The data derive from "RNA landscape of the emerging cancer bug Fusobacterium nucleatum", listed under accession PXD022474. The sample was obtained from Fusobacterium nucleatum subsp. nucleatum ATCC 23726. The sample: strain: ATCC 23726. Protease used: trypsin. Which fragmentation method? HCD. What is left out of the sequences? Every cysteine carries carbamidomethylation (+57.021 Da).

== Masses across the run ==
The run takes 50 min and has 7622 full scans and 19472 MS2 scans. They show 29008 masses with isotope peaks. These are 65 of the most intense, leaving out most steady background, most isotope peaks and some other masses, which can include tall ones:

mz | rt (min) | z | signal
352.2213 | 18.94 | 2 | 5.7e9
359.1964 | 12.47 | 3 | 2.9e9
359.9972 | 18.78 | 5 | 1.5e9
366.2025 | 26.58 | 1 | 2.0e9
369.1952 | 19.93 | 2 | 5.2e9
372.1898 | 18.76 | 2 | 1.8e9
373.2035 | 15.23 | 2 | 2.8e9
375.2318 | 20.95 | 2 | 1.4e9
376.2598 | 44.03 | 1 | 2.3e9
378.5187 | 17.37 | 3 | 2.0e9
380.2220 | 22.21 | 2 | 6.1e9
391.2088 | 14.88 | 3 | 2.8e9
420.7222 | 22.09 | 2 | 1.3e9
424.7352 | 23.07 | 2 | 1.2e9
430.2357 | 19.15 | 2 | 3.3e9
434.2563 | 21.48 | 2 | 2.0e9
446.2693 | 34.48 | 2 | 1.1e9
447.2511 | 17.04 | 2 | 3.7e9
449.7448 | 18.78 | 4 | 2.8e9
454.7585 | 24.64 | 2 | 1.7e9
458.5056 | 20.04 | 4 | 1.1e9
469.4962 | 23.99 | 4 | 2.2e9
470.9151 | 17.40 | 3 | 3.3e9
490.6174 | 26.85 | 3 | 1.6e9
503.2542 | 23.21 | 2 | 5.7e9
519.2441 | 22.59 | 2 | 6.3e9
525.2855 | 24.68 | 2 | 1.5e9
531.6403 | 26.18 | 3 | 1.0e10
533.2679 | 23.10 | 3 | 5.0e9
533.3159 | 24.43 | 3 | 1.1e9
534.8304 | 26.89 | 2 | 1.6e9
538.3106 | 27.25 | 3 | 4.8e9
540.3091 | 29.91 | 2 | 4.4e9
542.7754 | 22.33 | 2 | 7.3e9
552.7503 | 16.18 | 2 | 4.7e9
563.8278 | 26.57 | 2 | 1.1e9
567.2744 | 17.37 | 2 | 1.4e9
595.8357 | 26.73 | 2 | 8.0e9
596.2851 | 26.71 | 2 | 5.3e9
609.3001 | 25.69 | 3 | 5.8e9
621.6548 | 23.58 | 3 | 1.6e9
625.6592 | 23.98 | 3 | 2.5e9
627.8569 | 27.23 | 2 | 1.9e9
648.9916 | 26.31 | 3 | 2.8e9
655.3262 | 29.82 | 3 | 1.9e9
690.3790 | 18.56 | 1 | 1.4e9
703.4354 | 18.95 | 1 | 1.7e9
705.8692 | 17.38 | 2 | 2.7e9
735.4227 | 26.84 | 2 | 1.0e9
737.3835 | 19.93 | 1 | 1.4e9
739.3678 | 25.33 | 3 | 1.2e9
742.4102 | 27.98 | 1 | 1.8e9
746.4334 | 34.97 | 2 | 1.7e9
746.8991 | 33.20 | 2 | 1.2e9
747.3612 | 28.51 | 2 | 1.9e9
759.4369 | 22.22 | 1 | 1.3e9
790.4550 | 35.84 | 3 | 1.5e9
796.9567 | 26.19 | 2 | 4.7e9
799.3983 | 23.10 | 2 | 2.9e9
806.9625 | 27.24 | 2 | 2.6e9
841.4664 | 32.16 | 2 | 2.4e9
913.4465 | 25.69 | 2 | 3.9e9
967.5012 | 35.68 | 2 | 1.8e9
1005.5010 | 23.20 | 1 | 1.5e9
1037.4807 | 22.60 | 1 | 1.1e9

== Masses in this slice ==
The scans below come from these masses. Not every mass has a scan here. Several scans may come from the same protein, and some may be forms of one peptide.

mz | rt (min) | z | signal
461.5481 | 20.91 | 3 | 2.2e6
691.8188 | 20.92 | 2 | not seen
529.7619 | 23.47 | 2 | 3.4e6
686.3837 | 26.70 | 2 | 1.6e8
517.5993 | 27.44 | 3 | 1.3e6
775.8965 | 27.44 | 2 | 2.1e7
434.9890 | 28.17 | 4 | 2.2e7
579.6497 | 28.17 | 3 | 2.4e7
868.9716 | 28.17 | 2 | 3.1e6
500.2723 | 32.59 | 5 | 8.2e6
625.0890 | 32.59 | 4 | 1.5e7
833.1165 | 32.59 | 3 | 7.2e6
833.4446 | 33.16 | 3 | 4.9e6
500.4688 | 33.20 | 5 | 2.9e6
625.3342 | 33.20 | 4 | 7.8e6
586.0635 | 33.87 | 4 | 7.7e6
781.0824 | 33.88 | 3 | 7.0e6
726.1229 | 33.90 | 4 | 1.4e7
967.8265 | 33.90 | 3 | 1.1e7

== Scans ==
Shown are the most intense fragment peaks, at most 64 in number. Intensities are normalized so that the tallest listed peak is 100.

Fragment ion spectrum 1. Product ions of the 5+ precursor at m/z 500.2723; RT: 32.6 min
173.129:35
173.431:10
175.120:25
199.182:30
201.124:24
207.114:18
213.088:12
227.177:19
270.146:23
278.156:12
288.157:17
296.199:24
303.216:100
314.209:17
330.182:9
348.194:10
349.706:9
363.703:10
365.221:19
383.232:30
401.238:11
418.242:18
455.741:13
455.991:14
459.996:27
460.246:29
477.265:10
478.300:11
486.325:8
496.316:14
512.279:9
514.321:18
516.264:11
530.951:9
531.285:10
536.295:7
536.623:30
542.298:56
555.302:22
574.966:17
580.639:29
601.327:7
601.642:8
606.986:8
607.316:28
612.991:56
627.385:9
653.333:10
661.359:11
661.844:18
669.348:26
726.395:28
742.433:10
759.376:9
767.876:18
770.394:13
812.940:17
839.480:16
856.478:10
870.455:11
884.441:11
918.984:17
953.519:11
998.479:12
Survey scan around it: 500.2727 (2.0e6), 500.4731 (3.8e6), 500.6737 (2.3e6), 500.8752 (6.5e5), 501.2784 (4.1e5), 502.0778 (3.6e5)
Marked peaks:
y1	175.120
y2	303.216
y3	418.242
y4	555.302
y4^2	278.156
y5	669.348
y6	770.394
y7	884.441
y8	998.479
y11^2	661.359
y13^2	812.940
y13^3	542.298
y14^2	870.455
y14^3	580.639
y15^2	918.984
y15^3	612.991
b2	227.177
b3	314.209
b5	514.321
b3-H2O	296.199
b5-H2O	496.316
a2	199.182
internal LS-CO	173.129
internal LS	201.124
internal PD	213.088
internal SLS-H2O	270.146
internal SLS	288.157
internal LSF-H2O	330.182
internal LSF	348.194
internal PDFRPL	726.395
First choice: LLSLSFPDFRPLINNTNHDKR
Match probability: 99%
Lower-ranked matches: none found
Source protein: DNA polymerase III, beta subunit (dnaN, D5RAM5)

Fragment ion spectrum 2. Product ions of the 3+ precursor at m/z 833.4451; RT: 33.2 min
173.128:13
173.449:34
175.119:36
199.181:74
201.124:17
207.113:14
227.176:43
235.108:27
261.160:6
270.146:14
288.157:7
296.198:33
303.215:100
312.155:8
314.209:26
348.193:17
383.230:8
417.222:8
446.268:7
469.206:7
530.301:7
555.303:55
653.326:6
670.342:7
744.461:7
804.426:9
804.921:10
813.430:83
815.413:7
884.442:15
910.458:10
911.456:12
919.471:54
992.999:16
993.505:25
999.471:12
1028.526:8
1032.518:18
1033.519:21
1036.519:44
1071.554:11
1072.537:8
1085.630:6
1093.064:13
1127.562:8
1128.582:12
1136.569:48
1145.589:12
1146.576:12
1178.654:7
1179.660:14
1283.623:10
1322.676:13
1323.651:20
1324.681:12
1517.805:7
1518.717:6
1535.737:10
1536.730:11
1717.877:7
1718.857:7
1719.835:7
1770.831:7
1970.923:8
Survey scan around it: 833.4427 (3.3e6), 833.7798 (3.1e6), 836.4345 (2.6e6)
Relative to scan 1, this peptide measures about 0.99 Da heavier. Shared peaks include scan 1's b2, b3, y1, y2, y4 and y7. Shifted by that mass, divided by the ion's charge: that scan's y8 to 999.471, y13^2 to 813.430, y15^2 to 919.471.
Marked peaks:
y1	175.119
y2	303.215
y4	555.303
y7	884.442
y8	999.471
y11	1322.676
y13^2	813.430
y15^2	919.471
y16^2	992.999
y17^2	1036.519
y18^2	1093.064
y19^2	1136.569
b2	227.176
b3	314.209
y11-NH3^2	653.326
y13-H2O^2	804.426
y13-NH3^2	804.921
y15-H2O^2	910.458
y19-H2O^2	1127.562
b3-H2O	296.198
b18-NH3^2	1032.518
a2	199.181
internal LS-CO	173.128
internal LS	201.124
internal SF-CO	207.113
internal SF	235.108
internal SLS-H2O	270.146
internal SLS	288.157
internal LSF	348.193
y16^2 iso1	993.505
First choice: LLSLSFPDFRPLIN(deam)NTNHDKR
Match probability: 85%
Lower-ranked matches: LLSLSFPDFRPLINNTN(deam)HDKR 10%
Same sequence; the site is what is uncertain.
Source protein: DNA polymerase III, beta subunit (dnaN, D5RAM5)

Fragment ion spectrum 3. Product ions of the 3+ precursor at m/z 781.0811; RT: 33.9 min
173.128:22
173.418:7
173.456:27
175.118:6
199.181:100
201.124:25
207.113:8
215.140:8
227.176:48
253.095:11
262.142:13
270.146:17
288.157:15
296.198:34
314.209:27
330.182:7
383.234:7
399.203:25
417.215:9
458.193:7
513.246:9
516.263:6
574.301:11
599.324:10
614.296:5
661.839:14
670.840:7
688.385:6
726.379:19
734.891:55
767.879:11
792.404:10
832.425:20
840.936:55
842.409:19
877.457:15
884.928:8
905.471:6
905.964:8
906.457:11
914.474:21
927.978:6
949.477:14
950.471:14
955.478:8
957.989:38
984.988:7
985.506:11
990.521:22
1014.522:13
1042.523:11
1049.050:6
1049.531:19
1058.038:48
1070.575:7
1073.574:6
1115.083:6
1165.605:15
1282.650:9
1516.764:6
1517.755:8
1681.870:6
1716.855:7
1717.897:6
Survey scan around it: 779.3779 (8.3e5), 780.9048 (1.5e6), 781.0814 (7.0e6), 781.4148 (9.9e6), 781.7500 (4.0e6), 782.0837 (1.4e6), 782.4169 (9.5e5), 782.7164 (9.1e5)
Relative to scan 1, this peptide measures about 156.10 Da lighter. Recurring here: scan 1's b2 and b3. Moved by the same mass, divided by the ion's charge: that scan's y3 to 262.142 (y2 here), y4 to 399.203 (y3 here), y5 to 513.246 (y4 here), y6 to 614.296 (y5 here), y13^2 to 734.891 (y12^2 here).
Marked peaks:
y2	262.142
y3	399.203
y4	513.246
y5	614.296
y8	955.478
y10	1165.605
y12^2	734.891
y13^2	792.404
y14^2	840.936
y15^2	914.474
y16^2	957.989
y17^2	1014.522
y18^2	1058.038
b2	227.176
b3	314.209
y10-H2O^2	574.301
y12-NH3^2	726.379
y14-NH3^2	832.425
y15-H2O^2	905.471
y15-NH3^2	905.964
y16-NH3^2	949.477
y18-H2O^2	1049.050
y18-NH3^2	1049.531
b3-H2O	296.198
a2	199.181
internal LS-CO	173.128
internal LS	201.124
internal HD	253.095
internal SLS-H2O	270.146
internal SLS	288.157
internal PDFR	516.263
First choice: LLSLSFPDFRPLINNTNHDK
Match probability: 99%
Lower-ranked matches: none found
Source protein: DNA polymerase III, beta subunit (dnaN, D5RAM5)

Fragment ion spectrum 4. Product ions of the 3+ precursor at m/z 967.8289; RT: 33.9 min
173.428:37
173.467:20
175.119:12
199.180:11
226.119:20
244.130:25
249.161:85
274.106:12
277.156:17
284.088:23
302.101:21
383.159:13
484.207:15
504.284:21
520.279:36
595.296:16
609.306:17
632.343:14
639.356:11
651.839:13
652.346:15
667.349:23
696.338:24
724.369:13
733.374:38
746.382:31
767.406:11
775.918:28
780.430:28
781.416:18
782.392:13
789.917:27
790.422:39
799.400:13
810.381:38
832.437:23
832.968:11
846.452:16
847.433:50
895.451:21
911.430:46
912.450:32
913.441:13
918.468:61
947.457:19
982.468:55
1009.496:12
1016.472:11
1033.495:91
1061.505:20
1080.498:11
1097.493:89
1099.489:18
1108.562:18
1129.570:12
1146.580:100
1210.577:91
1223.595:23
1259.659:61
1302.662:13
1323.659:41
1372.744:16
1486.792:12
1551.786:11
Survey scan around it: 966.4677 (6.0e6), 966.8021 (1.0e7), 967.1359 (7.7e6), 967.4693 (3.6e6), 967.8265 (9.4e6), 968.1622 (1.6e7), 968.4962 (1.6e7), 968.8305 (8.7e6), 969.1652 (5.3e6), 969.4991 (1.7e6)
Marked peaks:
y1	175.119
y5	609.306
y6	696.338
y7	810.381
y8	911.430
y9	982.468
y10	1097.493
y11	1210.577
y12	1323.659
b2	277.156
b4	520.279
b5	667.349
b6	780.430
b7	895.451
b8	1009.496
b9	1108.562
b10	1223.595
b12^2	733.374
b13^2	789.917
b14^2	846.452
y6-CH4SO	632.343
y7-CH4SO	746.382
y8-CH4SO	847.433
y9-CH4SO	918.468
y10-CH4SO	1033.495
y11-CH4SO	1146.580
y12-CH4SO	1259.659
y13-CH4SO	1372.744
y14-CH4SO	1486.792
b12-H2O^2	724.369
a2	249.161
a5	639.356
internal KD	244.130
internal IKDF	504.284
b13^2 iso1	790.422
First choice: YIKDFIDNVDKNIIIDATNSSSM(ox)LR
Match probability: 99%
Lower-ranked matches: none found
Source protein: DNA polymerase III, beta subunit (dnaN, D5RAM5)

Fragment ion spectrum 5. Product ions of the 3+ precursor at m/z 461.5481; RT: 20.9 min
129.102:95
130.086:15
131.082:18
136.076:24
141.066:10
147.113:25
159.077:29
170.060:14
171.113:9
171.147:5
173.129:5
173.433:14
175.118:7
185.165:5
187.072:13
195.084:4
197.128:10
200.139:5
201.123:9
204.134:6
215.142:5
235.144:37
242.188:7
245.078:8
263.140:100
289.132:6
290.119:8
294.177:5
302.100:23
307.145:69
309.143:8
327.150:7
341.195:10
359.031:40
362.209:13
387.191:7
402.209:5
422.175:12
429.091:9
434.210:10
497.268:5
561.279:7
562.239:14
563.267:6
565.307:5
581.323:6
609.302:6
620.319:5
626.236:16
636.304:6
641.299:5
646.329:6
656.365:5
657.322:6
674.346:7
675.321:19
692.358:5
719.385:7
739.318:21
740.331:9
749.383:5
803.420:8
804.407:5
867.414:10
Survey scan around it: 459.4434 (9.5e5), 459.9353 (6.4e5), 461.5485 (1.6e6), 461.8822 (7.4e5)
Marked peaks:
y1	147.113
y2	307.145
y3	422.175
y5	626.236
y6	739.318
y7	867.414
y7^2	434.210
y11^2	641.299
b2	159.077
y1-H2O	129.102
y1-NH3	130.086
y2-NH3	290.119
y6-CH4SO	675.321
y7-CH4SO^2	402.209
y11-CH4SO^2	609.302
b2-H2O	141.066
a2	131.082
internal GED	302.100
First choice: TGEDLKLGM(ox)N(deam)CK
Match probability: 99%
Lower-ranked matches: none found
Source protein: DNA polymerase III, beta subunit (dnaN, D5RAM5)

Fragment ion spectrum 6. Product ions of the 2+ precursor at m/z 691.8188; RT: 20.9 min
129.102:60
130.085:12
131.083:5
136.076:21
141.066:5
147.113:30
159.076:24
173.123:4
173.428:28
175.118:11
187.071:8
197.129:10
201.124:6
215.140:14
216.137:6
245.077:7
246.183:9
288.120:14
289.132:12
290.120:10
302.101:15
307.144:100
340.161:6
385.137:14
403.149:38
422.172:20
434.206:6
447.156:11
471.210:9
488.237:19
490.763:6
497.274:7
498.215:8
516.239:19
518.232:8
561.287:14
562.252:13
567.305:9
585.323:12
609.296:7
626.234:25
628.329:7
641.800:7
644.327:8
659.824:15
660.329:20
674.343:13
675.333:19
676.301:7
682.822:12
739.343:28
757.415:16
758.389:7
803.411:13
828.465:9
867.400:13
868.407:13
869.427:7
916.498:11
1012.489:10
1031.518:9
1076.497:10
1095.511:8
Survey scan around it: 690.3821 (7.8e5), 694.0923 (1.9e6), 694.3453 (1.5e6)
The same neutral mass as scan 5, in a different charge state and at about the same time. Shared peaks include scan 5's b2, y1, y2, y3, y5, y7 and y7^2.
Marked peaks:
y1	147.113
y2	307.144
y3	422.172
y5	626.234
y7	867.400
y7^2	434.206
y9	1095.511
b2	159.076
b3	288.120
b4	403.149
b5	516.239
b6	644.327
b7	757.415
b10	1076.497
y1-H2O	129.102
y1-NH3	130.085
y2-H2O	289.132
y2-NH3	290.120
y7-CH4SO	803.411
y8-CH4SO	916.498
y9-CH4SO	1031.518
b2-H2O	141.066
b4-H2O	385.137
b5-H2O	498.215
a2	131.083
a5	488.237
parent-CH4SO^2	659.824
parent-H2O^2	682.822
internal GE	187.071
internal ED	245.077
internal GED	302.101
parent-CH4SO^2 iso1	660.329
y7 iso1	868.407
First choice: TGEDLKLGM(ox)N(deam)CK
Match probability: 99%
Lower-ranked matches: none found
Source protein: DNA polymerase III, beta subunit (dnaN, D5RAM5)

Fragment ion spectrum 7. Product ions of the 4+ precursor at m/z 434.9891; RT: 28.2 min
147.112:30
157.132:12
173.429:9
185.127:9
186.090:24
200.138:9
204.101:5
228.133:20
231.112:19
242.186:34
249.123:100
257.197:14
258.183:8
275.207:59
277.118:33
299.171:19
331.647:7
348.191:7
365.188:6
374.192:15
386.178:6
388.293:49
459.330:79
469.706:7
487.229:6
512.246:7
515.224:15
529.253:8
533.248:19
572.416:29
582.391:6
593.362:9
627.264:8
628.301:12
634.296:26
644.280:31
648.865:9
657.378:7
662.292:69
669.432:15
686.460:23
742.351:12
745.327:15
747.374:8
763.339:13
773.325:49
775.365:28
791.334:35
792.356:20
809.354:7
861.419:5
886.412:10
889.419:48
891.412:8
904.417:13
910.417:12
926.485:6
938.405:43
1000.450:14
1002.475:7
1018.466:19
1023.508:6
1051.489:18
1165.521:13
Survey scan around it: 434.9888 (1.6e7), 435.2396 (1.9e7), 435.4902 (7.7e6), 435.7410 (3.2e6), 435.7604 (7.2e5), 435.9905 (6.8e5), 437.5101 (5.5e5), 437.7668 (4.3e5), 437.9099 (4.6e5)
Marked peaks:
y1	147.112
y2	275.207
y3	388.293
y4	459.330
y5	572.416
y6	686.460
y11^2	657.378
b2	277.118
b6	809.354
b7	938.405
b7^2	469.706
b8	1051.489
b9	1165.521
y2-H2O	257.197
y2-NH3	258.183
y6-NH3	669.432
y11-NH3^2	648.865
b6-H2O	791.334
a2	249.123
internal LA-CO	157.132
internal LA	185.127
internal LN-CO	200.138
internal LN	228.133
internal LK	242.186
internal NLA	299.171
internal NRD	386.178
internal NRDE	515.224
internal FNRD	533.248
First choice: FEFNRDELNLALKK
Match probability: 99%
Lower-ranked matches: none found
Source protein: DNA polymerase III, beta subunit (dnaN, D5RAM5)

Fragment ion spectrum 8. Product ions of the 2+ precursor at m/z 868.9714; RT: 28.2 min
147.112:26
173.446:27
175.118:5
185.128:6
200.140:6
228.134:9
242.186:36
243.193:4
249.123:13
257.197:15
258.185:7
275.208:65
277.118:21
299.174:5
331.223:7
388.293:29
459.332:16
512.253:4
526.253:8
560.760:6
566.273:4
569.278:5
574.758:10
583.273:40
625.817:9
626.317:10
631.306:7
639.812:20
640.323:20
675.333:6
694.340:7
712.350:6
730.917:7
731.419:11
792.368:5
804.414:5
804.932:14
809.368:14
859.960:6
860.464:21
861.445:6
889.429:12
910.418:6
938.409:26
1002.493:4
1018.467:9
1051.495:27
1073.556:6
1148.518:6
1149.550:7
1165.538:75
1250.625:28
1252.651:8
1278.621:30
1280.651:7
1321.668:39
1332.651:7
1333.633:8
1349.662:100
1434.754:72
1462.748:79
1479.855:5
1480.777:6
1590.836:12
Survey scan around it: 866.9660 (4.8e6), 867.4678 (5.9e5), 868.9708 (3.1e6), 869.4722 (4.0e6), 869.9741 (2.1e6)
The same neutral mass as scan 7, at another charge and at about the same time. Recurring here: that scan's b6, b7, b8, b9, y1, y2, y3 and y4.
Marked peaks:
y1	147.112
y2	275.208
y3	388.293
y4	459.332
y12^2	730.917
b2	277.118
b5	694.340
b6	809.368
b7	938.409
b8	1051.495
b8^2	526.253
b9	1165.538
b9^2	583.273
b10	1278.621
b10^2	639.812
b11	1349.662
b11^2	675.333
b12	1462.748
b13	1590.836
y2-H2O	257.197
y2-NH3	258.185
b9-NH3	1148.518
b9-NH3^2	574.758
b10-NH3^2	631.306
b11-NH3	1332.651
a2	249.123
a7	910.418
a10	1250.625
a11	1321.668
a12	1434.754
parent-H2O^2	859.960
parent-NH3^2	860.464
internal LN-CO	200.140
internal LN	228.134
internal LK	242.186
internal NLA	299.174
y12^2 iso1	731.419
First choice: FEFNRDELNLALKK
Match probability: 99%
Lower-ranked matches: none found
Source protein: DNA polymerase III, beta subunit (dnaN, D5RAM5)

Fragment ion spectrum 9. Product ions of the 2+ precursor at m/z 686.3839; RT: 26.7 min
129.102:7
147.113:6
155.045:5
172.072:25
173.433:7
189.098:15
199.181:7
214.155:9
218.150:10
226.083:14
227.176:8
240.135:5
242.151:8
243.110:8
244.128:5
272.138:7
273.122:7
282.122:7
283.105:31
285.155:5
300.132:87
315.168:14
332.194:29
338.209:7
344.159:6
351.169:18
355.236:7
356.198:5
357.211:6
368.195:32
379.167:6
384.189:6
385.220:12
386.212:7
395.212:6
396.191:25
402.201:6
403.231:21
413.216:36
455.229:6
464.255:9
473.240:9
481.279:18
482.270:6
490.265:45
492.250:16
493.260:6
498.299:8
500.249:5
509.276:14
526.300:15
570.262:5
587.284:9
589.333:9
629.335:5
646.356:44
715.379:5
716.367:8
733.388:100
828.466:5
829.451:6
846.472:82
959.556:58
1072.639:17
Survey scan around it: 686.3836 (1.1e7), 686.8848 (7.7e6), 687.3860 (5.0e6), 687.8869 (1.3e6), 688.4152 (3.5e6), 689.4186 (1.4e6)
Marked peaks:
y1	147.113
y2	218.150
y3	332.194
y4	403.231
y5	490.265
y6	589.333
y7	646.356
y8	733.388
y9	846.472
y10	959.556
y11	1072.639
b2	172.072
b3	300.132
b4	413.216
b5	526.300
y1-H2O	129.102
y3-NH3	315.168
y4-H2O	385.220
y5-NH3	473.240
y8-H2O	715.379
y8-NH3	716.367
y9-H2O	828.466
y9-NH3	829.451
b2-NH3	155.045
b3-H2O	282.122
b3-NH3	283.105
b4-NH3	396.191
b5-NH3	509.276
a3	272.138
internal LL-CO	199.181
internal QL-CO	214.155
internal LL	227.176
internal QL	242.151
internal NQ	243.110
internal SGV	244.128
internal SAN	273.122
internal SANA	344.159
internal QLL	355.236
First choice: GNQLLISGVSANAK
Match probability: 99%
Lower-ranked matches: none found
Source protein: DNA polymerase III, beta subunit (dnaN, D5RAM5)

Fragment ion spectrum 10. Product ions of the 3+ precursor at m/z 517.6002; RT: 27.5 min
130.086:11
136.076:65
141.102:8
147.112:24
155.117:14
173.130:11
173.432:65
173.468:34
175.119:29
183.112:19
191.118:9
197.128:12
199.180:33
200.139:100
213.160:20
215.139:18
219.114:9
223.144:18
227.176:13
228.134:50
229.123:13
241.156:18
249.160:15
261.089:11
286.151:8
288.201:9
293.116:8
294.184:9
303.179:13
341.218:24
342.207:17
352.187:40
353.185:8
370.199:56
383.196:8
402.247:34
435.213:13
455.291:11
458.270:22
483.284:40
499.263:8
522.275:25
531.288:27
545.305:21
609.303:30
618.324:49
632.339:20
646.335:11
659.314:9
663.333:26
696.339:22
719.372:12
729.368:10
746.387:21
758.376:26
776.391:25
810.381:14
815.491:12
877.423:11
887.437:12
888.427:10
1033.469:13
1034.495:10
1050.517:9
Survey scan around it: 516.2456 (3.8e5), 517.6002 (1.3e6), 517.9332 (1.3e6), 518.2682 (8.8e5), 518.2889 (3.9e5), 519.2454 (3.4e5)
Relative to scan 4, this peptide measures about 1350.69 Da lighter. Shared peaks include scan 4's y1, y5, y6 and y7.
Marked peaks:
y1	175.119
y2	288.201
y4	522.275
y5	609.303
y6	696.339
y7	810.381
b2	228.134
b3	341.218
y4-CH4SO	458.270
y5-CH4SO	545.305
y6-CH4SO	632.339
a2	200.139
First choice: NIIIDATNSSSM(ox)LR
Match probability: 99%
Lower-ranked matches: none found
Source protein: DNA polymerase III, beta subunit (dnaN, D5RAM5)

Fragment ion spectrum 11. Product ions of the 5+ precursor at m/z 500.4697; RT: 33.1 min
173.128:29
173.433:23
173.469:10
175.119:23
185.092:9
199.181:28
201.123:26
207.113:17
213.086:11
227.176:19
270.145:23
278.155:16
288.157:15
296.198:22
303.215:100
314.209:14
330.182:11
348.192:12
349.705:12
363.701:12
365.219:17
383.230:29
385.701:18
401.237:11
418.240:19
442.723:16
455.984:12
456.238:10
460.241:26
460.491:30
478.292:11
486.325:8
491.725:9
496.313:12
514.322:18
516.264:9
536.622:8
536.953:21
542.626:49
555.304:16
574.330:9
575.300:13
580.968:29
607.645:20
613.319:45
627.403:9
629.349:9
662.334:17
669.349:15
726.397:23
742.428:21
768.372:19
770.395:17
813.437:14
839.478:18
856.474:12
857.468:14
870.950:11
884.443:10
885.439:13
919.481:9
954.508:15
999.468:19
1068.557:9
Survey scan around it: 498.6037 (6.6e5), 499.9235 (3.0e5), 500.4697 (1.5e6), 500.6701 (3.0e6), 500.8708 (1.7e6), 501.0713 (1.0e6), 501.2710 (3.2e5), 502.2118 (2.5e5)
Same neutral mass as scan 2, at another charge and at about the same time. Shared peaks include scan 2's b3, y1, y2, y4, y7, y8, y13^2 and y15^2.
Marked peaks:
y1	175.119
y2	303.215
y3	418.240
y4	555.304
y4^2	278.155
y5	669.349
y6	770.395
y6^2	385.701
y7	884.443
y7^2	442.723
y8	999.468
y10^2	613.319
y13^2	813.437
y13^3	542.626
y14^2	870.950
y14^3	580.968
y15^2	919.481
y16^3	662.334
b2	227.176
b3	314.209
b5	514.322
y8-NH3^2	491.725
b3-H2O	296.198
b5-H2O	496.313
b15-NH3^2	856.474
a2	199.181
internal LS-CO	173.128
internal PD-CO	185.092
internal LS	201.123
internal PD	213.086
internal SLS-H2O	270.145
internal SLS	288.157
internal LSF-H2O	330.182
internal LSF	348.192
internal PDFR	516.264
internal PDFRPL	726.397
First choice: LLSLSFPDFRPLIN(deam)NTNHDKR
Match probability: 95%
Lower-ranked matches: none found
Source protein: DNA polymerase III, beta subunit (dnaN, D5RAM5)

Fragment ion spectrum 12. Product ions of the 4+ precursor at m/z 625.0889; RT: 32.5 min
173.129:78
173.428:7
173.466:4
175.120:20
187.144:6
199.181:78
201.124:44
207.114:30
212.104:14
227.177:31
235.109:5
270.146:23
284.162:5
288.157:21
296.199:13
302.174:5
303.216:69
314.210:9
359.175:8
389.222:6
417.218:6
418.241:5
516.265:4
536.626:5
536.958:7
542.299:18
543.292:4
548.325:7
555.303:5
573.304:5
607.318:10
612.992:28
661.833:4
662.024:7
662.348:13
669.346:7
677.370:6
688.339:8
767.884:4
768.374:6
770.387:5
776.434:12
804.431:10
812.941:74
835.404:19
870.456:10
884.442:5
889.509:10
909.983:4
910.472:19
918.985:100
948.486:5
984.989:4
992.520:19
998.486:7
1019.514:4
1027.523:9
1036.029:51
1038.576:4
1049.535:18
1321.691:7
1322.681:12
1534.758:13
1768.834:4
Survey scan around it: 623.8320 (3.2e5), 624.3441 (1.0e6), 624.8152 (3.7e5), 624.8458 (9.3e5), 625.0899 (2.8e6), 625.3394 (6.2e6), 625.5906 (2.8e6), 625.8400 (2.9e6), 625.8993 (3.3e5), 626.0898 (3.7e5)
Same neutral mass as scan 1, in a different charge state and at about the same time. Shared peaks include that scan's y6, y7, y8, y13^2, y13^3, y14^2, y15^2 and y15^3.
Marked peaks:
y1	175.120
y2	303.216
y3	418.241
y4	555.303
y5	669.346
y6	770.387
y7	884.442
y8	998.486
y11	1321.691
y13^2	812.941
y13^3	542.299
y14^2	870.456
y15^2	918.985
y15^3	612.992
y16^2	992.520
y16^3	662.024
y17^2	1036.029
b2	227.177
b3	314.210
y13-NH3^2	804.431
y15-H2O^2	909.983
y15-NH3^2	910.472
y17-NH3^2	1027.523
b3-H2O	296.199
a2	199.181
internal LS-CO	173.129
internal LS	201.124
internal SF-CO	207.114
internal SF	235.109
internal SLS-H2O	270.146
internal SLS	288.157
First choice: LLSLSFPDFRPLINNTNHDKR
Match probability: 99%
Lower-ranked matches: none found
Source protein: DNA polymerase III, beta subunit (dnaN, D5RAM5)

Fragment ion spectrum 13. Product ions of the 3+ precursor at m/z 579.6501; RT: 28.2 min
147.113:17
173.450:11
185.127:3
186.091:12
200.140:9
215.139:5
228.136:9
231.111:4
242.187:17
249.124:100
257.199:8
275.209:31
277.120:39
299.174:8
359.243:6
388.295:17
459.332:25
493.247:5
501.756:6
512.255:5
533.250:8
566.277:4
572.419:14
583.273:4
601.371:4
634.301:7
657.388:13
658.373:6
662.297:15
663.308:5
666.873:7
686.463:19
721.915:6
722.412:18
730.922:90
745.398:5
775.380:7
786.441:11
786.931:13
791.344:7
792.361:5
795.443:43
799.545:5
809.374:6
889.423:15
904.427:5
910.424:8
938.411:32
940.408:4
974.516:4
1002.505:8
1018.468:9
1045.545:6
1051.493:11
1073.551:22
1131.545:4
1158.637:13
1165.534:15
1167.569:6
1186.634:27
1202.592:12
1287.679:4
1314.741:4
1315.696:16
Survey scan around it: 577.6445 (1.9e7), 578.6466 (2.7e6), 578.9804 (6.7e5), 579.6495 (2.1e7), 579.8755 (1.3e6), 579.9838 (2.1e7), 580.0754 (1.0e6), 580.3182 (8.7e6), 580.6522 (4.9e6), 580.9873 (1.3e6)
Same neutral mass as scan 8, at another charge and at about the same time. The peaks in common include that scan's b8, b9, b9^2, y1, y2, y3, y4 and y12^2.
Marked peaks:
y1	147.113
y2	275.209
y3	388.295
y4	459.332
y5	572.419
y6	686.463
y7	799.545
y11^2	657.388
y12^2	730.922
y13^2	795.443
b2	277.120
b6	809.374
b7	938.411
b8	1051.493
b9	1165.534
b9^2	583.273
y2-H2O	257.199
y12-H2O^2	721.915
y12-NH3^2	722.412
y13-H2O^2	786.441
y13-NH3^2	786.931
b6-H2O	791.344
a2	249.124
internal LN-CO	200.140
internal LN	228.136
internal LK	242.187
internal NLA	299.174
internal FNRD	533.250
First choice: FEFNRDELNLALKK
Match probability: 99%
Lower-ranked matches: none found
Source protein: DNA polymerase III, beta subunit (dnaN, D5RAM5)

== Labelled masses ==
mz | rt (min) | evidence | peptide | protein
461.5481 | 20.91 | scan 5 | TGEDLKLGM(ox)N(deam)CK | dnaN
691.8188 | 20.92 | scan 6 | TGEDLKLGM(ox)N(deam)CK | dnaN
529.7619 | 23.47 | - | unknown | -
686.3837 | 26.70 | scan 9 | GNQLLISGVSANAK | dnaN
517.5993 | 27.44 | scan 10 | NIIIDATNSSSM(ox)LR | dnaN
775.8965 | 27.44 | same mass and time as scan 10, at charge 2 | NIIIDATNSSSM(ox)LR | dnaN
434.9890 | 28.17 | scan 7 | FEFNRDELNLALKK | dnaN
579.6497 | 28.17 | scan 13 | FEFNRDELNLALKK | dnaN
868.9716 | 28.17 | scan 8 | FEFNRDELNLALKK | dnaN
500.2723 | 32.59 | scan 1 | LLSLSFPDFRPLINNTNHDKR | dnaN
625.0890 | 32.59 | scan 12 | LLSLSFPDFRPLINNTNHDKR | dnaN
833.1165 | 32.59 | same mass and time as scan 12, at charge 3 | LLSLSFPDFRPLINNTNHDKR | dnaN
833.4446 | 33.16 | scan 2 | LLSLSFPDFRPLIN(deam)NTNHDKR (site uncertain) | dnaN
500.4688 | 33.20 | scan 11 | LLSLSFPDFRPLIN(deam)NTNHDKR | dnaN
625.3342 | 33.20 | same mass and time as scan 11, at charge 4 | LLSLSFPDFRPLIN(deam)NTNHDKR | dnaN
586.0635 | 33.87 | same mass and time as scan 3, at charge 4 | LLSLSFPDFRPLINNTNHDK | dnaN
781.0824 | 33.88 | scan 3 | LLSLSFPDFRPLINNTNHDK | dnaN
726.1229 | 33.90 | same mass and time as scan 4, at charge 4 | YIKDFIDNVDKNIIIDATNSSSM(ox)LR | dnaN
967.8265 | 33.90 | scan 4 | YIKDFIDNVDKNIIIDATNSSSM(ox)LR | dnaN

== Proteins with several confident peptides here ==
- Scans 1, 2, 3, 4, 5, 6, 7, 8, 9, 10, 11, 12 and 13: 7 peptides of DNA polymerase III, beta subunit (dnaN, D5RAM5). These scans cover residues 230-264, 285-298 and 308-344 of its 364 residues.